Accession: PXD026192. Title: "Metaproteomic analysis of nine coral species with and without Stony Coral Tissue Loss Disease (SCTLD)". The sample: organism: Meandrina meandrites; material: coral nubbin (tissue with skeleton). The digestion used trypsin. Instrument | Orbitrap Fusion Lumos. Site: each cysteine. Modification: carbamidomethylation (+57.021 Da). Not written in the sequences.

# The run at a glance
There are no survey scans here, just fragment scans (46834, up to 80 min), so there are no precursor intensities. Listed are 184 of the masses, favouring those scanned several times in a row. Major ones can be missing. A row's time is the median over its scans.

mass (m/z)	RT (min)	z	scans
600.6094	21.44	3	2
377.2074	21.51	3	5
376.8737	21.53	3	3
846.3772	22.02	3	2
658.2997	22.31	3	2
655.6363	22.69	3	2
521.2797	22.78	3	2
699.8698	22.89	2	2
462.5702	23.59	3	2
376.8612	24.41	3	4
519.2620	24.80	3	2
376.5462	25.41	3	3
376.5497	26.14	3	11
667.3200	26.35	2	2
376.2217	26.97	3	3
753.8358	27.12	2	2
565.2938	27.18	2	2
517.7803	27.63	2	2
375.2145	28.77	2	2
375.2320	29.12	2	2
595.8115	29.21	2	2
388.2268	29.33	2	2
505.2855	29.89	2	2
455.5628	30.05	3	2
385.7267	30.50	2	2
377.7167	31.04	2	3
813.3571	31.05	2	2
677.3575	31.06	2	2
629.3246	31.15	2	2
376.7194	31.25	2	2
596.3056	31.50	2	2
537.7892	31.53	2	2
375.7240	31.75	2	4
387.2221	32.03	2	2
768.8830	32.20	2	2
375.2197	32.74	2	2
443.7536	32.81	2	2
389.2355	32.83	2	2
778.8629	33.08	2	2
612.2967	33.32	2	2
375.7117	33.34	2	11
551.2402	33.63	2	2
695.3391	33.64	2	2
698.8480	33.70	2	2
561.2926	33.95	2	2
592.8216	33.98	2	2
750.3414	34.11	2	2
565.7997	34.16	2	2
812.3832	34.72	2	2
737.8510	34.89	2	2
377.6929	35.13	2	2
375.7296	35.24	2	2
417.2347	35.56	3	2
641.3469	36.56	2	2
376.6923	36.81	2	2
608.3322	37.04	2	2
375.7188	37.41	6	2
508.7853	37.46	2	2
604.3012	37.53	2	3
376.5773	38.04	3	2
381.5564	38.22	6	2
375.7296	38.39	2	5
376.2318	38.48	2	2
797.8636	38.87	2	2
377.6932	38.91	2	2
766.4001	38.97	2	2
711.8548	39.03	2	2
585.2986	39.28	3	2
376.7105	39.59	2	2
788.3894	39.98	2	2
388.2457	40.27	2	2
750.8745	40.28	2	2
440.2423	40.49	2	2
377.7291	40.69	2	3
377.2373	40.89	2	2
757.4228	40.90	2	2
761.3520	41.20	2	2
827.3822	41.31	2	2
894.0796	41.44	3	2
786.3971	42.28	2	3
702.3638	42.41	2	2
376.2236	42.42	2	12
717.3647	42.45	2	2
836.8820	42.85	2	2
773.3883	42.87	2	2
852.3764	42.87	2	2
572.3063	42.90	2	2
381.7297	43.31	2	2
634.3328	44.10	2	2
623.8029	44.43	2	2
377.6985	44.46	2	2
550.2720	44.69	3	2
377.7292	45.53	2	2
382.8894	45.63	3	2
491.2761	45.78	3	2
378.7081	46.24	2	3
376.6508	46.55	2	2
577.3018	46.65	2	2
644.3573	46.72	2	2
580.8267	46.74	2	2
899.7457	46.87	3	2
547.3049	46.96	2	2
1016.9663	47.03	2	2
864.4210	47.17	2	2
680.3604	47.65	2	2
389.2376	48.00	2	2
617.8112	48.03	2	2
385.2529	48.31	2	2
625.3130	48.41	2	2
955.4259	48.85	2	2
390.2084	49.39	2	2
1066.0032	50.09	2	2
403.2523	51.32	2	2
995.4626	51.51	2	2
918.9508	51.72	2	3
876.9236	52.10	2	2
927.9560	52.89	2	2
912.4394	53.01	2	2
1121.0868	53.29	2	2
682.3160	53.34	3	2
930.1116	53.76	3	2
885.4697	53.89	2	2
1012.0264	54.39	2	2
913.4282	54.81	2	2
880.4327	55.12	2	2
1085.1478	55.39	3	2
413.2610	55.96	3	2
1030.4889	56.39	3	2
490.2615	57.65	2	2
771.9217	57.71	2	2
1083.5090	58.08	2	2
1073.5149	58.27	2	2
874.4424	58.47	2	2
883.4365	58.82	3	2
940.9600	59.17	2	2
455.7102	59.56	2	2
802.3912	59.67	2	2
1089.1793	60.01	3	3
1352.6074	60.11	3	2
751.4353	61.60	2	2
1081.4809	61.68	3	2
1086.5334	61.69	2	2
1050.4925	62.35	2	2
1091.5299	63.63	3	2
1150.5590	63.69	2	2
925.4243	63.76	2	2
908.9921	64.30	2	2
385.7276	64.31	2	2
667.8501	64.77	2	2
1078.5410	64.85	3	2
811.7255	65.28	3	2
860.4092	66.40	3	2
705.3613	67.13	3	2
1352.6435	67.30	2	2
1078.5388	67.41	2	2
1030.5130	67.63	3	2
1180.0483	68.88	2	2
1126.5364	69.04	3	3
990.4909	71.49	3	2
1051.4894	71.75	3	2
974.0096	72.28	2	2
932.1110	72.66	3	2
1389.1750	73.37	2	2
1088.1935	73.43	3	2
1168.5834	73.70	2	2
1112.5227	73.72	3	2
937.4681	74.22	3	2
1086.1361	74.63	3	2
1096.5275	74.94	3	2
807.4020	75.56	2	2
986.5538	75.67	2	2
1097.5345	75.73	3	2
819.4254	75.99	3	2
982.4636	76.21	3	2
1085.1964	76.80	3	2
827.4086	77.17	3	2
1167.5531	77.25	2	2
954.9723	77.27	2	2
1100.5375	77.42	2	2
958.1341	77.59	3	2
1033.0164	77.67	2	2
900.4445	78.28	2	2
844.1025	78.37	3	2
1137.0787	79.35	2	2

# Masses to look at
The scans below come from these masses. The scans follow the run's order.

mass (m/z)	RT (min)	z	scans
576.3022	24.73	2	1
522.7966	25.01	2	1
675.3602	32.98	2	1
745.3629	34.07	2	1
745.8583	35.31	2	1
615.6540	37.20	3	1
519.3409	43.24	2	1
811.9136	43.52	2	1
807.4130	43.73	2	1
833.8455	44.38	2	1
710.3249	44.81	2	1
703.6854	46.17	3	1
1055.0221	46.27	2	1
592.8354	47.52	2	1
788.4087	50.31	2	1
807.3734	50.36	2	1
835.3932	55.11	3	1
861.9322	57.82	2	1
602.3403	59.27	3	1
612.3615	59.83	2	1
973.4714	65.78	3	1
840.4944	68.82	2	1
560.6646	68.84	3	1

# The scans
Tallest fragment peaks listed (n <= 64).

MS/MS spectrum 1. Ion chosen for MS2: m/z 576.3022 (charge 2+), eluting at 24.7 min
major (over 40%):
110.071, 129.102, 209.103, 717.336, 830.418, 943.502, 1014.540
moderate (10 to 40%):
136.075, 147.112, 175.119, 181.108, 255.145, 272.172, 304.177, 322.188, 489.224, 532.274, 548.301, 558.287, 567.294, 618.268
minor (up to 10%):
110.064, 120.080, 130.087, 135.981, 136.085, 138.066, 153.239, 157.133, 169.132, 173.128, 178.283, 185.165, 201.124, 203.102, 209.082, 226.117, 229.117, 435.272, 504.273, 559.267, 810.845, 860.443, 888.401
Peptide call: HALIVEGCPR - confident, 99%
Assignments:
943.50: y8
209.10: b2
110.07: H immonium
1014.54: y9
830.42: y7
717.34: y6
181.11: a2
304.18: b3-H2O
322.19: b3
489.22: y4
175.12: y1
567.29: parent-H2O^2
618.27: y5
272.17: y2
255.15: y2-NH3
435.27: b4
229.12: int(VE)
201.12: int(VE-CO)

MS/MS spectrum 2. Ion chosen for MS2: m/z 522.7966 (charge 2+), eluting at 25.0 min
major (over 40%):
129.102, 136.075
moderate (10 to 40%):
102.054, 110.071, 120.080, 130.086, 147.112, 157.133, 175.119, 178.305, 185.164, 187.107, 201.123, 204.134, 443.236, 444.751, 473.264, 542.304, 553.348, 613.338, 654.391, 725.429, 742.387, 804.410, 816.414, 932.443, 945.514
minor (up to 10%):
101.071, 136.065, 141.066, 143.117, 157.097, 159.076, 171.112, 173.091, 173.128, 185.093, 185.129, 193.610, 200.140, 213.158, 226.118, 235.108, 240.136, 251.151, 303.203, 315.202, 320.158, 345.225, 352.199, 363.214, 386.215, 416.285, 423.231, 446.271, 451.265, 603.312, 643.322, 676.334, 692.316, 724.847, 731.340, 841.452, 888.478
Peptide call: VGYATHLVGK - confident, 99%
Assignments:
129.10: a2
136.08: Y immonium
147.11: y1
945.51: y9
204.13: y2
110.07: H immonium
725.43: y7
742.39: b7
654.39: y6
130.09: y1-NH3
473.26: y9^2
444.75: y8^2
185.16: int(LV-CO)
187.11: y2-NH3
553.35: y5
451.27: int(THLV)
303.20: y3
423.23: int(ATHL)
157.10: b2
363.21: y7^2
416.29: y4
841.45: b8
352.20: int(THL)
213.16: int(LV)
251.15: int(HL)
173.09: int(AT)
320.16: b3
235.11: int(YA)

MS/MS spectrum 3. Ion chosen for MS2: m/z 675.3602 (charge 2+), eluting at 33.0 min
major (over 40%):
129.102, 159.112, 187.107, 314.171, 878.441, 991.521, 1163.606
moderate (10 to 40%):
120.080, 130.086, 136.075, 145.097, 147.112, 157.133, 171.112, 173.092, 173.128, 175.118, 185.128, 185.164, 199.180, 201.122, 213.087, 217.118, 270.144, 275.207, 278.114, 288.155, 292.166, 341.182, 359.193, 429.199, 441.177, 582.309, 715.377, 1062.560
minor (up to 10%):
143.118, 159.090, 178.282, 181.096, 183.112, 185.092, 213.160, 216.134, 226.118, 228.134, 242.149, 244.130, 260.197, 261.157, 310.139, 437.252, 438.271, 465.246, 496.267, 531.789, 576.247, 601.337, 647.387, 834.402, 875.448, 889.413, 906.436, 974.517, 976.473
Peptide call: SVTAIYNYYKK - confident, 99%
Assignments:
159.11: a2
878.44: y6
129.10: y1-H2O
1163.61: y9
187.11: b2
991.52: y7
136.08: Y immonium
147.11: y1
1062.56: y8
341.18: b4-H2O
270.14: b3-H2O
173.09: int(TA)
130.09: y1-NH3
582.31: y9^2
715.38: y5
288.16: b3
145.10: int(TA-CO)
275.21: y2
441.18: int(YNY)
157.13: int(AI-CO)
185.13: int(AI)
278.11: int(YN)
359.19: b4
292.17: int(YK)
173.13: int(VT-CO)
201.12: int(VT)
601.34: y4
496.27: y7^2
531.79: y8^2
438.27: y3
183.11: int(VT-H2O)

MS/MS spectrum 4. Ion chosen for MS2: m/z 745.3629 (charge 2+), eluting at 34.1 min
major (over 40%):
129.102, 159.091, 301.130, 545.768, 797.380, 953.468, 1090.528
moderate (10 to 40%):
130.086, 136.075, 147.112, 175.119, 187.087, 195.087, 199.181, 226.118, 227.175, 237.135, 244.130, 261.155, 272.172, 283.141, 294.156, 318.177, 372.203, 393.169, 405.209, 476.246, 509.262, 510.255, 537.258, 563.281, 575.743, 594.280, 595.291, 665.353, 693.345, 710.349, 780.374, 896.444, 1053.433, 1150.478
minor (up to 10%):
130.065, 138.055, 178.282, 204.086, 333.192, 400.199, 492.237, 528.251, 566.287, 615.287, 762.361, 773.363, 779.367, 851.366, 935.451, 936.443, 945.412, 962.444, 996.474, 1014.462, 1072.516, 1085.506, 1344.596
Peptide call: GGWVHGVSFSASGNK - confident, 99%
Assignments:
953.47: y10
159.09: W immonium
301.13: b3
129.10: y1-H2O
545.77: y11^2
1090.53: y11
797.38: y8
147.11: y1
405.21: y4
537.26: b5
594.28: b6
509.26: a5
563.28: y6
693.35: b7
318.18: y3
896.44: y9
195.09: int(HG)
130.09: y1-NH3
261.16: y2
294.16: int(VHG)
780.37: b8
710.35: y7
372.20: a4
476.25: y5
244.13: y2-NH3
665.35: a7
237.14: int(VH)
566.29: a6
762.36: b8-H2O
1072.52: y11-H2O
936.44: y10-NH3
615.29: b13^2
996.47: b10-H2O
1085.51: b11
935.45: y10-H2O
400.20: b4
779.37: y8-H2O

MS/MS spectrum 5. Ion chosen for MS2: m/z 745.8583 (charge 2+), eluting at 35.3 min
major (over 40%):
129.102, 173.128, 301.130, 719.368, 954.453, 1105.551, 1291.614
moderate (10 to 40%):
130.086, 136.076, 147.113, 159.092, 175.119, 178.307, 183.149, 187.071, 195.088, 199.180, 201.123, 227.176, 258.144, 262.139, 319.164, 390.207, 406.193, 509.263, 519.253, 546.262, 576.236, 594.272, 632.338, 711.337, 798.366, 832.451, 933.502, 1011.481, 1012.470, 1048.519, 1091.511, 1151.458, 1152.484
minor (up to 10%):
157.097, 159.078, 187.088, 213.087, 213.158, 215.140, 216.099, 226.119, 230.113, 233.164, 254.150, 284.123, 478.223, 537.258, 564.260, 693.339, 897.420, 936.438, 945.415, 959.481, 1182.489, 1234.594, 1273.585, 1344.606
Relative to scan 4, this peptide measures about 0.99 Da heavier. Shared peaks include that scan's b3, b5, b6, b7 and y1. Shifted by that mass: scan 4's y2 to 262.14, y3 to 319.16, y4 to 406.19, y6 to 564.26, y7 to 711.34.
Peptide call: GGWVHGVSFSASGN[Deamidated]K - confident, 99%
Assignments:
129.10: y1-H2O
954.45: y10
301.13: b3
159.09: W immonium
147.11: y1
1091.51: y11
546.26: y11^2
519.25: b5-H2O
798.37: y8
130.09: y1-NH3
406.19: y4
509.26: a5
711.34: y7
319.16: y3
262.14: y2
594.27: b6
897.42: y9
693.34: b7
537.26: b5
564.26: y6
1344.61: b14
936.44: y10-H2O
216.10: int(ASG)

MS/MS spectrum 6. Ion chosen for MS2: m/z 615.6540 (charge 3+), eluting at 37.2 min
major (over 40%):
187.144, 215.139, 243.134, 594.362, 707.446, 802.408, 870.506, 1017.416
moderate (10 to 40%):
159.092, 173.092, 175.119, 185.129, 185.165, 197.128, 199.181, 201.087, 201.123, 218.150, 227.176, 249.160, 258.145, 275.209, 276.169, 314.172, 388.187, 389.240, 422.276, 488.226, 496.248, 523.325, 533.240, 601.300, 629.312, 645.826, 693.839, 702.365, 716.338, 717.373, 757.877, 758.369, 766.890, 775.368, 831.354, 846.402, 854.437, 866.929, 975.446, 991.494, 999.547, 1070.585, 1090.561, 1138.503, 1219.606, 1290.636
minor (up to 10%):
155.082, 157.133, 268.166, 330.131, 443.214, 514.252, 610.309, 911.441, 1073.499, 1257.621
Peptide call: M[Oxidation]KQELEAEYLATFKK - confident, 99%
Assignments:
594.36: y5
870.51: y7
707.45: y6
975.45: b8
523.33: y4
314.17: int(LEA)
775.37: b6
846.40: b7
533.24: b4
1070.59: y9
275.21: y2
999.55: y8
422.28: y3
388.19: b6^2
1138.50: b9
488.23: b8^2
443.21: int(ELEA)
330.13: int(EAE)

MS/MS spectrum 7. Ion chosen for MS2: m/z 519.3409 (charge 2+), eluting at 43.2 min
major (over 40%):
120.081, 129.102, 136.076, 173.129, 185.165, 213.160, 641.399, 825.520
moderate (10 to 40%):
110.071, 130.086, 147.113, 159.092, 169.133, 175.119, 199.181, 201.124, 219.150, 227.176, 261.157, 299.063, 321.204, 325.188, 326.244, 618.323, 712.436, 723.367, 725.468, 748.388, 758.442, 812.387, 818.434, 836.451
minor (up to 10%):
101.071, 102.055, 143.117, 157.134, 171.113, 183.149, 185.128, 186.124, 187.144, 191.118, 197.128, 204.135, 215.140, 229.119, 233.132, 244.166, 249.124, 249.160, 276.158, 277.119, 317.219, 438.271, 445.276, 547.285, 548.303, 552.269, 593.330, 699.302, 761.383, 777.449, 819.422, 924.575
Peptide call: IVLAPVQLGK - confident, 99%
Assignments:
185.17: a2
641.40: y6
825.52: y8
213.16: b2
129.10: y1-H2O
712.44: y7
147.11: y1
325.19: int(PVQ)
321.20: y6^2
130.09: y1-NH3
326.24: b3
445.28: y4
101.07: Q immonium
438.27: int(PVQL)
204.14: y2
186.12: y2-H2O
317.22: y3

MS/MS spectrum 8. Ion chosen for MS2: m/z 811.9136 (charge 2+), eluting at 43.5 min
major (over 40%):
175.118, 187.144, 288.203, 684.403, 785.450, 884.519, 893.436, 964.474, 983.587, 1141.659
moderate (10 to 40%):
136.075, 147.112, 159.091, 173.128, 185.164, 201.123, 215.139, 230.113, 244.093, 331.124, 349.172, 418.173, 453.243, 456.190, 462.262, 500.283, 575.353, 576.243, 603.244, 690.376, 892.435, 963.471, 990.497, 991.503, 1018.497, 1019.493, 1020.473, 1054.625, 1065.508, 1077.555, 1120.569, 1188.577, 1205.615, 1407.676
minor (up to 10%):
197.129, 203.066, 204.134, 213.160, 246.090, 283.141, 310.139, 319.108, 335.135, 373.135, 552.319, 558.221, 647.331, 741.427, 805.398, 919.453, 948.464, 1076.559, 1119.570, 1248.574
Peptide call: YGGGM[Oxidation]SAVVTPIADIR - confident, 99%
Assignments:
884.52: y8
288.20: y2
983.59: y9
684.40: y6
785.45: y7
1141.66: y11
175.12: y1
136.08: Y immonium
1054.63: y10
418.17: b5-CH4SO
576.24: b7-CH4SO
319.11: int(GGGM[Oxidation])
335.14: b4

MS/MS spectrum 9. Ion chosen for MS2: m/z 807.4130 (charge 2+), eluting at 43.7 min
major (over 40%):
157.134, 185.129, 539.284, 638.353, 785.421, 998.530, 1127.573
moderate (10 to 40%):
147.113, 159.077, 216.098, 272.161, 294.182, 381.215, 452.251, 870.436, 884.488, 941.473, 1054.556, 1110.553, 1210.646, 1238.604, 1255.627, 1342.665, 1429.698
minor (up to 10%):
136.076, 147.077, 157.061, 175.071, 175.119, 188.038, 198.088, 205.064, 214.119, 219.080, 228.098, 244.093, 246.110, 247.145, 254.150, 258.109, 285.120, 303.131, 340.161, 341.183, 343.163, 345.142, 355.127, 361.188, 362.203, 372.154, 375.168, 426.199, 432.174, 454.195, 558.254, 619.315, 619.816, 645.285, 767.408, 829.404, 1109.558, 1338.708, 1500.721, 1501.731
Peptide call: IASSQENVFVSASFK - confident, 99%
Assignments:
785.42: y7
539.28: y5
185.13: b2
157.13: a2
638.35: y6
1127.57: y10
998.53: y9
381.22: y3
884.49: y8
452.25: y4
294.18: y2
147.11: y1
216.10: int(SQ)
1429.70: y13
272.16: b3
1238.60: y11-NH3
159.08: int(AS)
1342.67: y12
1255.63: y11
1110.55: y10-NH3
285.12: int(SSQ-H2O)
228.10: int(ASS-H2O)
254.15: b3-H2O
175.07: int(SS)
361.19: int(NVF)
258.11: int(QE)
157.06: int(SS-H2O)
343.16: int(ENV)
341.18: b4-H2O
432.17: int(SSQE)
198.09: int(SQ-H2O)
1109.56: y10-H2O
247.15: int(VF)
767.41: y7-H2O
147.08: int(SS-CO)
619.82: y11-H2O^2 M+1
303.13: int(SSQ)
829.40: b8
345.14: int(SQE)
619.32: y11-H2O^2
246.11: int(ASS)
214.12: int(NV)
372.15: int(QEN)
244.09: int(EN)
Probable second peptide in the scan: GM[Oxidation]AGAGVLAGFDEFKK, charge 2, m/z 807.40; its peaks: b2 205.06, y7 870.44, y8 941.47, y9 1054.56, y11 1210.65, y13 1338.71

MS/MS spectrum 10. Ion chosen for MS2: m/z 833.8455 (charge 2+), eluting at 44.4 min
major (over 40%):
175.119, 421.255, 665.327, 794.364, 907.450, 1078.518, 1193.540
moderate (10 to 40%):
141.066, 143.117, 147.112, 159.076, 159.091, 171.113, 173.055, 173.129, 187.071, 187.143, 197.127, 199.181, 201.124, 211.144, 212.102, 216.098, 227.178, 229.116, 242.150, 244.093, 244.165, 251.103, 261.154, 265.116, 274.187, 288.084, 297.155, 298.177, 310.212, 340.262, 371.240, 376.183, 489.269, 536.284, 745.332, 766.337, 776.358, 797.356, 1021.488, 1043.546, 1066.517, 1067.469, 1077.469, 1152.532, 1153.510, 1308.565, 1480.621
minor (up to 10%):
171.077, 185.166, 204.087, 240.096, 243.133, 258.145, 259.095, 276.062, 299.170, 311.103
Peptide call: GEGDDDGNLEEDFVR - confident, 99%
Assignments:
794.36: y6
1078.52: y9
907.45: y7
175.12: y1
421.26: y3
1193.54: y10
665.33: y5
1308.57: y11
187.07: b2
1021.49: y8
536.28: y4
159.08: a2
1480.62: y13
274.19: y2
244.09: b3
776.36: y6-H2O
173.06: int(GD)
288.08: int(GDD)
216.10: a3
243.13: int(LE)

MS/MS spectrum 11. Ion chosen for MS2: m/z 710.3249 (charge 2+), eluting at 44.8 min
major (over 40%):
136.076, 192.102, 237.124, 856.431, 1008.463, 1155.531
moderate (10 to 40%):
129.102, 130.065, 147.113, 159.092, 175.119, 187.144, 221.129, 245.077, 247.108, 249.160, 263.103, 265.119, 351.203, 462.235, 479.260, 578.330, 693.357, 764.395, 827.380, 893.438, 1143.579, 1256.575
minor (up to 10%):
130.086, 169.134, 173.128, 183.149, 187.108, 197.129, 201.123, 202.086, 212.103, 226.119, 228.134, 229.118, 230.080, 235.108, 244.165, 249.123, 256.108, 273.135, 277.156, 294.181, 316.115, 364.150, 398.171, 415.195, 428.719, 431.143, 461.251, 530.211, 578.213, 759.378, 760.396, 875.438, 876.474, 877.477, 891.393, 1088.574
Peptide call: YTFDEADVQGFK - confident, 99%
Assignments:
136.08: Y immonium
237.12: a2
1155.53: y10
1008.46: y9
893.44: y8
129.10: y1-H2O
764.40: y7
578.33: y5
265.12: b2
351.20: y3
479.26: y4
693.36: y6
147.11: y1
221.13: int(TF-CO)
462.24: y4-NH3
1256.58: y11
247.11: b2-H2O
263.10: int(FD)
245.08: int(DE)
130.09: y1-NH3
235.11: int(FD-CO)
431.14: int(DEAD)
277.16: y2-NH3
461.25: y4-H2O
294.18: y2
228.13: int(VQ)
364.15: int(TFD)
316.12: int(DEA)
249.12: int(TF)

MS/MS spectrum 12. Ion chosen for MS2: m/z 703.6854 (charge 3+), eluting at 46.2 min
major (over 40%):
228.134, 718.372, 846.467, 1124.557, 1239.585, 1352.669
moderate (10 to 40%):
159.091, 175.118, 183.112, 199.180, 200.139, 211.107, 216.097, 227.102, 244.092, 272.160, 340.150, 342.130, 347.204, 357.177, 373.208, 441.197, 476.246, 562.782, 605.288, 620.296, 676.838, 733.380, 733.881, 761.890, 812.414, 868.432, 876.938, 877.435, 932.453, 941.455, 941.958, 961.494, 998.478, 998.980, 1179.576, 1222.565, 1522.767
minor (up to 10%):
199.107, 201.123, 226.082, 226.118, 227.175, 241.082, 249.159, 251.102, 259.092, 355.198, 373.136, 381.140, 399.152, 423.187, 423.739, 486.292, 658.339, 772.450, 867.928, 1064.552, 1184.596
Peptide call: LNEETGLIDYDKLEETAR - confident, 99%
Assignments:
1239.59: y10
846.47: y7
1124.56: y9
1352.67: y11
718.37: y6
228.13: b2
812.41: y14^2
961.49: y8
605.29: y5
761.89: y13^2
620.30: y10^2
676.84: y11^2
941.96: y16^2 M+1
211.11: b2-NH3
175.12: y1
244.09: int(NE)
877.44: y15^2 M+1
998.98: y17^2 M+1
476.25: y4
272.16: int(TGL)
941.46: y16^2
562.78: y9^2
868.43: y15-H2O^2 M+1
876.94: y15^2
357.18: b3
998.48: y17^2
200.14: a2
216.10: int(NE-CO)
347.20: y3
932.45: b16^2
340.15: b3-NH3
733.88: y12^2 M+1
1522.77: y13
733.38: y12^2
199.18: int(LI-CO)
1222.57: y10-NH3
423.74: y7^2
259.09: int(EE)
373.14: int(NEE)
227.18: int(LI)
226.08: int(NE-H2O)
241.08: int(EE-H2O)
867.93: y15-H2O^2

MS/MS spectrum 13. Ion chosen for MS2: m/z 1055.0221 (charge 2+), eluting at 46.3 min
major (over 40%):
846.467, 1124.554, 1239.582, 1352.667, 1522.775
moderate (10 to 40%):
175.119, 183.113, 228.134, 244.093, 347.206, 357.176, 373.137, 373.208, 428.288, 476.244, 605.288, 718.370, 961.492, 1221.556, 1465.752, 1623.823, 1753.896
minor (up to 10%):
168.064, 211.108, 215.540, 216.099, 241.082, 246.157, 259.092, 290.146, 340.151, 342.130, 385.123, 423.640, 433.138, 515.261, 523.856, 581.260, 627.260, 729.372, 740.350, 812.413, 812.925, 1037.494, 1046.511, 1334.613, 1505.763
The same neutral mass as scan 12, in a different charge state and at about the same time. Recurring here: scan 12's y6, y7, y8, y9, y10, y11, y13 and y14^2.
Peptide call: LNEETGLIDYDKLEETAR - confident, 99%
Assignments:
1239.58: y10
1352.67: y11
846.47: y7
1124.55: y9
1522.78: y13
228.13: b2
175.12: y1
1623.82: y14
961.49: y8
718.37: y6
476.24: y4
357.18: b3
605.29: y5
1465.75: y12
244.09: int(NE)
347.21: y3
373.14: int(NEE)
740.35: b7-NH3
812.41: y14^2
1046.51: parent-NH3^2
627.26: b6-NH3
211.11: b2-NH3
246.16: y2
340.15: b3-NH3
259.09: int(EE)
216.10: int(NE-CO)
241.08: int(EE-H2O)

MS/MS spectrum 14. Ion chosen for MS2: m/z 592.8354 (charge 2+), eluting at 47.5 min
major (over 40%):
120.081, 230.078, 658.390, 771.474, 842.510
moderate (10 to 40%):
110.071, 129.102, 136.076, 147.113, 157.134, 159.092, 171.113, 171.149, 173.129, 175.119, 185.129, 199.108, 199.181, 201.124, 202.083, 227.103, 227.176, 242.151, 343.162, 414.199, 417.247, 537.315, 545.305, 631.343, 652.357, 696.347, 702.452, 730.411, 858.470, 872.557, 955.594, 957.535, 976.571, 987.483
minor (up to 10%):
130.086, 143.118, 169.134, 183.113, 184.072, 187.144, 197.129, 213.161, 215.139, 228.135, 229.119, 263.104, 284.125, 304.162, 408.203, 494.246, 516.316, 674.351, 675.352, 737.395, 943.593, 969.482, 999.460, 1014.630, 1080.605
Peptide call: NDIALLQLER - confident, 99%
Assignments:
842.51: y7
230.08: b2
771.47: y6
658.39: y5
343.16: b3
175.12: y1
955.59: y8
545.31: y4
202.08: a2
414.20: b4
417.25: y3
304.16: y2

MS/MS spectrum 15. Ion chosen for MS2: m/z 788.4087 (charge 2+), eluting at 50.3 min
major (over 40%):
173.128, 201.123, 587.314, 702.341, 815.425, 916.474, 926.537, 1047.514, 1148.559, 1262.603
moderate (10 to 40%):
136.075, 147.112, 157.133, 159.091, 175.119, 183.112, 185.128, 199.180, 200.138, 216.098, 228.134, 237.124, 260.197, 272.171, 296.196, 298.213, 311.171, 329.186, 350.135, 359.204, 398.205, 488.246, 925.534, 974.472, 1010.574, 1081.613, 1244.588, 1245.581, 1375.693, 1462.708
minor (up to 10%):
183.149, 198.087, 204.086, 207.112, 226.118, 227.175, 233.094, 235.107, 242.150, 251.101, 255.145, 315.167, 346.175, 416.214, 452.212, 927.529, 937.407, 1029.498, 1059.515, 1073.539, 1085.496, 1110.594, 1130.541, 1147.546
Peptide call: ISLNTMTLN[Deamidated]VESPR - confident, 99%
Assignments:
916.47: y8
1047.51: y9
1262.60: y11
173.13: a2
1148.56: y10
201.12: b2
587.31: y5
815.43: y7
702.34: y6
359.20: y3
175.12: y1
228.13: int(LN)
488.25: y4
296.20: b3-H2O
216.10: int(NT)
1245.58: y11-NH3
1375.69: y12
1462.71: y13
183.11: b2-H2O
272.17: y2
1244.59: y11-H2O
200.14: int(LN-CO)
315.17: int(SLN)
1029.50: y9-H2O
1130.54: y10-H2O
416.21: int(SLNT)
198.09: int(NT-H2O)
233.09: int(TM)
255.15: y2-NH3

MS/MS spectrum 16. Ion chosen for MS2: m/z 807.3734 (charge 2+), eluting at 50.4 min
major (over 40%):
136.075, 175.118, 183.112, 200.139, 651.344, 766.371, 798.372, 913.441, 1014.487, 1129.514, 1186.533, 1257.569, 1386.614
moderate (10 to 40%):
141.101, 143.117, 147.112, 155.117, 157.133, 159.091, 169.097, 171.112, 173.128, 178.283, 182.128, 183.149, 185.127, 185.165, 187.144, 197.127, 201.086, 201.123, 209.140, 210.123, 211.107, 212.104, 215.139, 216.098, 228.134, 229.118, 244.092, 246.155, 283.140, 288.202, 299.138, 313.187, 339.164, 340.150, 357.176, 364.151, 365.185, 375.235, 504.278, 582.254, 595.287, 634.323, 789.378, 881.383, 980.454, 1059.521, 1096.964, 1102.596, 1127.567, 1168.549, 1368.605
Peptide call: QVEAGDTFDFESLR - confident, 99%
Assignments:
1386.61: y12
1186.53: y10
200.14: a2
1257.57: y11
183.11: int(SL-H2O)
1014.49: y8
651.34: y5
175.12: y1
913.44: y7
798.37: parent-H2O^2
766.37: y6
1129.51: y9
211.11: b2-NH3
340.15: b3-NH3
201.12: int(SL)
1368.61: y12-H2O
375.24: y3
228.13: b2
210.12: b2-H2O
339.16: b3-H2O
357.18: b3
364.15: int(DTF)
634.32: y5-NH3
504.28: y4
244.09: int(AGD)
173.13: int(SL-CO)
201.09: int(EA)
229.12: int(VE)
288.20: y2
582.25: b6-H2O

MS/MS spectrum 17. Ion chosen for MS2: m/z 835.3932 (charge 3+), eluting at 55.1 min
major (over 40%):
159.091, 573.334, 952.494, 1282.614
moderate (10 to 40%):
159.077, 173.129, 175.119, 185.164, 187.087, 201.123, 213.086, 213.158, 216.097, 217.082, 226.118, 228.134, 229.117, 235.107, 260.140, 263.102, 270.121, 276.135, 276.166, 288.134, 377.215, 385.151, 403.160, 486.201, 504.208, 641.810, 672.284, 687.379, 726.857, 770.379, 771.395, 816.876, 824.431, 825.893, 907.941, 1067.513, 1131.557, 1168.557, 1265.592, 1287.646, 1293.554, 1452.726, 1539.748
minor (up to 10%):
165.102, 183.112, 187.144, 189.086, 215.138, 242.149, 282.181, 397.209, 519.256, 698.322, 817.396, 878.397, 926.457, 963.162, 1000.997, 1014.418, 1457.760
Peptide call: DTWTWFQSGINTDGAHNPVTTR - confident, 99%
Assignments:
159.09: W immonium
573.33: y5
952.49: y9
1282.61: y12
687.38: y6
824.43: y7
770.38: y15^2
175.12: y1
1067.51: y10
1168.56: y11
288.13: int(TW)
1539.75: y15
486.20: b4-H2O
825.89: y16-NH3^2
201.12: int(VT)
641.81: y12^2
1452.73: y14
907.94: y17^2
217.08: b2
385.15: b3-H2O
173.13: int(VT-CO)
260.14: int(TW-CO)
504.21: b4
276.14: int(FQ)
216.10: int(QS)
228.13: int(IN)
1265.59: y12-NH3
726.86: y14^2
377.22: y3
270.12: int(TW-H2O)
672.28: b5-H2O
276.17: y2
403.16: b3
183.11: int(VT-H2O)
189.09: a2

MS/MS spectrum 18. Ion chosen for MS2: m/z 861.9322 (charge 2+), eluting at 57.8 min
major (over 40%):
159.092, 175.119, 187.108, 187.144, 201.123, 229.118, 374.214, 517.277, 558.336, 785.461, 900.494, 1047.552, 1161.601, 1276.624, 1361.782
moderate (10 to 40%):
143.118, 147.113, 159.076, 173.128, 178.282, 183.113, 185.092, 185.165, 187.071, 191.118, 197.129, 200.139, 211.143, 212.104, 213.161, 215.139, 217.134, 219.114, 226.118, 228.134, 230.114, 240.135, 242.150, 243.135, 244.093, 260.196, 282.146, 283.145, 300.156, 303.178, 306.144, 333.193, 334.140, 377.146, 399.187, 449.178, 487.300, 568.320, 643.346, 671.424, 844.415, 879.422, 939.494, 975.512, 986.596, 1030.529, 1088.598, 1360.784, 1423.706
Peptide call: IDAFDNFDNIALAQR - fairly confident, 90%
Assignments:
1276.62: y11
229.12: b2
558.34: y5
175.12: y1
900.49: y8
1161.60: y10
785.46: y7
201.12: a2
374.21: y3
1047.55: y9
300.16: b3
487.30: y4
1030.53: y9-NH3
191.12: int(AF-CO)
187.07: int(DA)
334.14: int(DAF)
1423.71: y12
159.08: int(DA-CO)
228.13: int(NI)
219.11: int(AF)
200.14: int(NI-CO)
671.42: y6
303.18: y2
377.15: int(FDN)
282.15: b3-H2O

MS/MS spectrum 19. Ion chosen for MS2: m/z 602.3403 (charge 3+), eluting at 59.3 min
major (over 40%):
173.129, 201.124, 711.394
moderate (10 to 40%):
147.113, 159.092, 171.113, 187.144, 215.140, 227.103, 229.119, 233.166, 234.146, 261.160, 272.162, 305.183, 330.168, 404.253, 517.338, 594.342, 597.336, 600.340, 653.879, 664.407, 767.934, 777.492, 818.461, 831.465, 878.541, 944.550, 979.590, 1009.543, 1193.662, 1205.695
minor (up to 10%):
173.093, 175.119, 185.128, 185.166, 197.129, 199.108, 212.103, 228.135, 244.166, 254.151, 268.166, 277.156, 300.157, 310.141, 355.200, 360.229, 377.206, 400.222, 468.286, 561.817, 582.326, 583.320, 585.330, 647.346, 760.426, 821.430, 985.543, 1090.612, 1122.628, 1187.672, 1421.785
Peptide call: TVATLNPETTLFIVASK - confident, 99%
Assignments:
173.13: a2
201.12: b2
664.41: y6
187.14: int(TL-CO)
979.59: y9
261.16: int(LF)
233.17: int(LF-CO)
305.18: y3
215.14: int(TL)
777.49: y7
404.25: y4
1205.70: y11
227.10: int(PE)
171.11: int(VA)
272.16: b3
147.11: y1
517.34: y5
600.34: b6
594.34: y11-H2O^2
878.54: y8
234.15: y2
199.11: int(PE-CO)
582.33: b6-H2O
1187.67: y11-H2O
228.14: int(LN)
355.20: b4-H2O
254.15: b3-H2O
197.13: int(TL-H2O)
400.22: int(ATLN)
173.09: int(AT)
468.29: b5-H2O
1090.61: y10-H2O
212.10: int(NP)
244.17: a3
360.23: int(FIV)

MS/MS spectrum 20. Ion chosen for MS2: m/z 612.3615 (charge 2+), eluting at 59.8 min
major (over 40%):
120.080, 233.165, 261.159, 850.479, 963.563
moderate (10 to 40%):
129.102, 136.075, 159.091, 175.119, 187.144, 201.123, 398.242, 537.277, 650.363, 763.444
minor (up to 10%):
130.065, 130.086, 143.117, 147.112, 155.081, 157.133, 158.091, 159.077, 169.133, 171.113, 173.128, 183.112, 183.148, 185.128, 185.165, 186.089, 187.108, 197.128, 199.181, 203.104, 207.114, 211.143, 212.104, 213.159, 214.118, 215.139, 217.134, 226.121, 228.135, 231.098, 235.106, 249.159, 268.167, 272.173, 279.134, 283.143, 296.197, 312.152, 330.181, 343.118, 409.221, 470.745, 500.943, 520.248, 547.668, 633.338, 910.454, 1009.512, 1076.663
Peptide call: FLISLLQAYR - confident, 99%
Assignments:
850.48: y7
963.56: y8
120.08: F immonium
233.17: a2
261.16: b2
650.36: y5
136.08: Y immonium
175.12: y1
763.44: y6
201.12: int(IS)
537.28: y4
173.13: int(IS-CO)
409.22: y3
183.11: int(IS-H2O)
633.34: y5-NH3
235.11: int(AY)
158.09: y1-NH3
520.25: y4-NH3
207.11: int(AY-CO)

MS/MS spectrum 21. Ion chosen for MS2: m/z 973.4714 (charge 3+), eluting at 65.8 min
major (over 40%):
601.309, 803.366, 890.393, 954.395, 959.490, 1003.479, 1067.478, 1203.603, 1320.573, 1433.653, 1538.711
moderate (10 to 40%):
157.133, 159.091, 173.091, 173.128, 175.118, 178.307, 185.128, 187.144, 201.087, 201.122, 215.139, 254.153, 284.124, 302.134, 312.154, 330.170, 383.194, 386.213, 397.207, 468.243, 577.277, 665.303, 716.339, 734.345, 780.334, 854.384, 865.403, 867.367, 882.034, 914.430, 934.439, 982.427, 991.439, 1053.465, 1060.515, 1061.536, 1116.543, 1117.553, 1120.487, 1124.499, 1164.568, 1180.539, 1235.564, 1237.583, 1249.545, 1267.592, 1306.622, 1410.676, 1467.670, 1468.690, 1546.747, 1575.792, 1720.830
Peptide call: AETIAAEDILHDMGAISIISSDSQAM[Oxidation]GR - confident, 99%
Assignments:
954.40: y9
890.39: y9-CH4SO
1003.48: y10-CH4SO
1067.48: y10
1538.71: b15
1203.60: y12-CH4SO
803.37: y8-CH4SO
601.31: y6-CH4SO
302.13: b3
284.12: b3-H2O
175.12: y1
867.37: y8
201.09: b2
1267.59: y12
1164.57: b11
1180.54: y11
780.33: y7
1467.67: b14
1720.83: b17-H2O
665.30: y6
1410.68: b13
397.21: b4-H2O
734.35: b14^2
173.09: a2
468.24: b5-H2O
914.43: b9
386.21: y4-CH4SO

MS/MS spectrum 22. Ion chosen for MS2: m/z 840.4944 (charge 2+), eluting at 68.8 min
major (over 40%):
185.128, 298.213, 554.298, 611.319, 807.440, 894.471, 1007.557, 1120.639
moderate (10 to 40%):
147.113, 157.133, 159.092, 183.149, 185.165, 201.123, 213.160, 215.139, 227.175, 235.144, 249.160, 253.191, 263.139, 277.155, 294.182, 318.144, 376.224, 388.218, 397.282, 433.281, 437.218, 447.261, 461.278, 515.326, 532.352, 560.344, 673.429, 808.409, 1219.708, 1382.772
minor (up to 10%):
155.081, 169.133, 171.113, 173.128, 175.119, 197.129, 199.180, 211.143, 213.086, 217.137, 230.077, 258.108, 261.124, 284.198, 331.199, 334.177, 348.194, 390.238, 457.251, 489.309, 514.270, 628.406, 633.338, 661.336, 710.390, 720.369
Peptide call: ALLYVILSPVGPYFK - confident, 99%
Assignments:
894.47: y8
807.44: y7
1120.64: y10
611.32: y5
298.21: b3
1007.56: y9
185.13: b2
554.30: y4
1219.71: y11
157.13: a2
277.16: y2-NH3
560.34: b5
376.22: int(LYV)
461.28: b4
433.28: a4
294.18: y2
1382.77: y12
263.14: int(YV)
185.17: int(VI-CO)
147.11: y1
201.12: int(LS)
227.18: int(LL)
318.14: int(GPY)
213.16: int(VI)
532.35: a5
235.14: int(YV-CO)
673.43: b6
169.13: int(PV-CO)
199.18: int(LL-CO)
661.34: int(PVGPYF)
390.24: int(LLY)
197.13: int(PV)
261.12: int(PY)
710.39: y6
489.31: int(LLYV)
173.13: int(LS-CO)
155.08: int(GP)

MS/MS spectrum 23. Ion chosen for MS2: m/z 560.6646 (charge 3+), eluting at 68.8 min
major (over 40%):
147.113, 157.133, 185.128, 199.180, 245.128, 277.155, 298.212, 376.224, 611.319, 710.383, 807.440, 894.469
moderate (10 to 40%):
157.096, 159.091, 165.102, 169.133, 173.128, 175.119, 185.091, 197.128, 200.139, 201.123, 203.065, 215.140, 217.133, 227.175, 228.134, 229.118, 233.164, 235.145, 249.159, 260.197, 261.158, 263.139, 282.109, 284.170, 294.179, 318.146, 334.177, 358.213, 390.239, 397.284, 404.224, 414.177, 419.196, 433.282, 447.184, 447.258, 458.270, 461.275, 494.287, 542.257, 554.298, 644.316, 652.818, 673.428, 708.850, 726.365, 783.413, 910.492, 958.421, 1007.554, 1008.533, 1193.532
Same neutral mass as scan 22, at another charge and at about the same time. Recurring here: scan 22's y1, y2, y4, y5, y6, y7, y8 and y9.
Peptide call: ALLYVILSPVGPYFK - confident, 99%
Assignments:
807.44: y7
611.32: y5
157.13: a2
894.47: y8
298.21: b3
710.38: y6
147.11: y1
185.13: b2
376.22: int(LYV)
277.16: y2-NH3
404.22: y7^2
1007.55: y9
461.28: b4
294.18: y2
318.15: int(GPY)
554.30: y4
390.24: int(LLY)
673.43: b6
433.28: a4

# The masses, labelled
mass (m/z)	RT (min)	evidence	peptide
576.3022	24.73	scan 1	HALIVEGCPR
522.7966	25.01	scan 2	VGYATHLVGK
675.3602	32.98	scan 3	SVTAIYNYYKK
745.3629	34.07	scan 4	GGWVHGVSFSASGNK
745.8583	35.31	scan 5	GGWVHGVSFSASGN[Deamidated]K
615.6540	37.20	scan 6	M[Oxidation]KQELEAEYLATFKK
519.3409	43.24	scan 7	IVLAPVQLGK
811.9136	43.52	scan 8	YGGGM[Oxidation]SAVVTPIADIR
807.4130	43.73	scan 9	IASSQENVFVSASFK
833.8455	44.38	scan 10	GEGDDDGNLEEDFVR
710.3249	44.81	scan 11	YTFDEADVQGFK
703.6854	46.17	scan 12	LNEETGLIDYDKLEETAR
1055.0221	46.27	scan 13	LNEETGLIDYDKLEETAR
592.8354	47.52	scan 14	NDIALLQLER
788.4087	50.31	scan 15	ISLNTMTLN[Deamidated]VESPR
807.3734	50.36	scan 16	QVEAGDTFDFESLR
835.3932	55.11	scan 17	DTWTWFQSGINTDGAHNPVTTR
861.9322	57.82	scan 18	IDAFDNFDNIALAQR
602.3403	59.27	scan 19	TVATLNPETTLFIVASK
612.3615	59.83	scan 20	FLISLLQAYR
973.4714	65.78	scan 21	AETIAAEDILHDMGAISIISSDSQAM[Oxidation]GR
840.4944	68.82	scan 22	ALLYVILSPVGPYFK
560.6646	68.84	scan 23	ALLYVILSPVGPYFK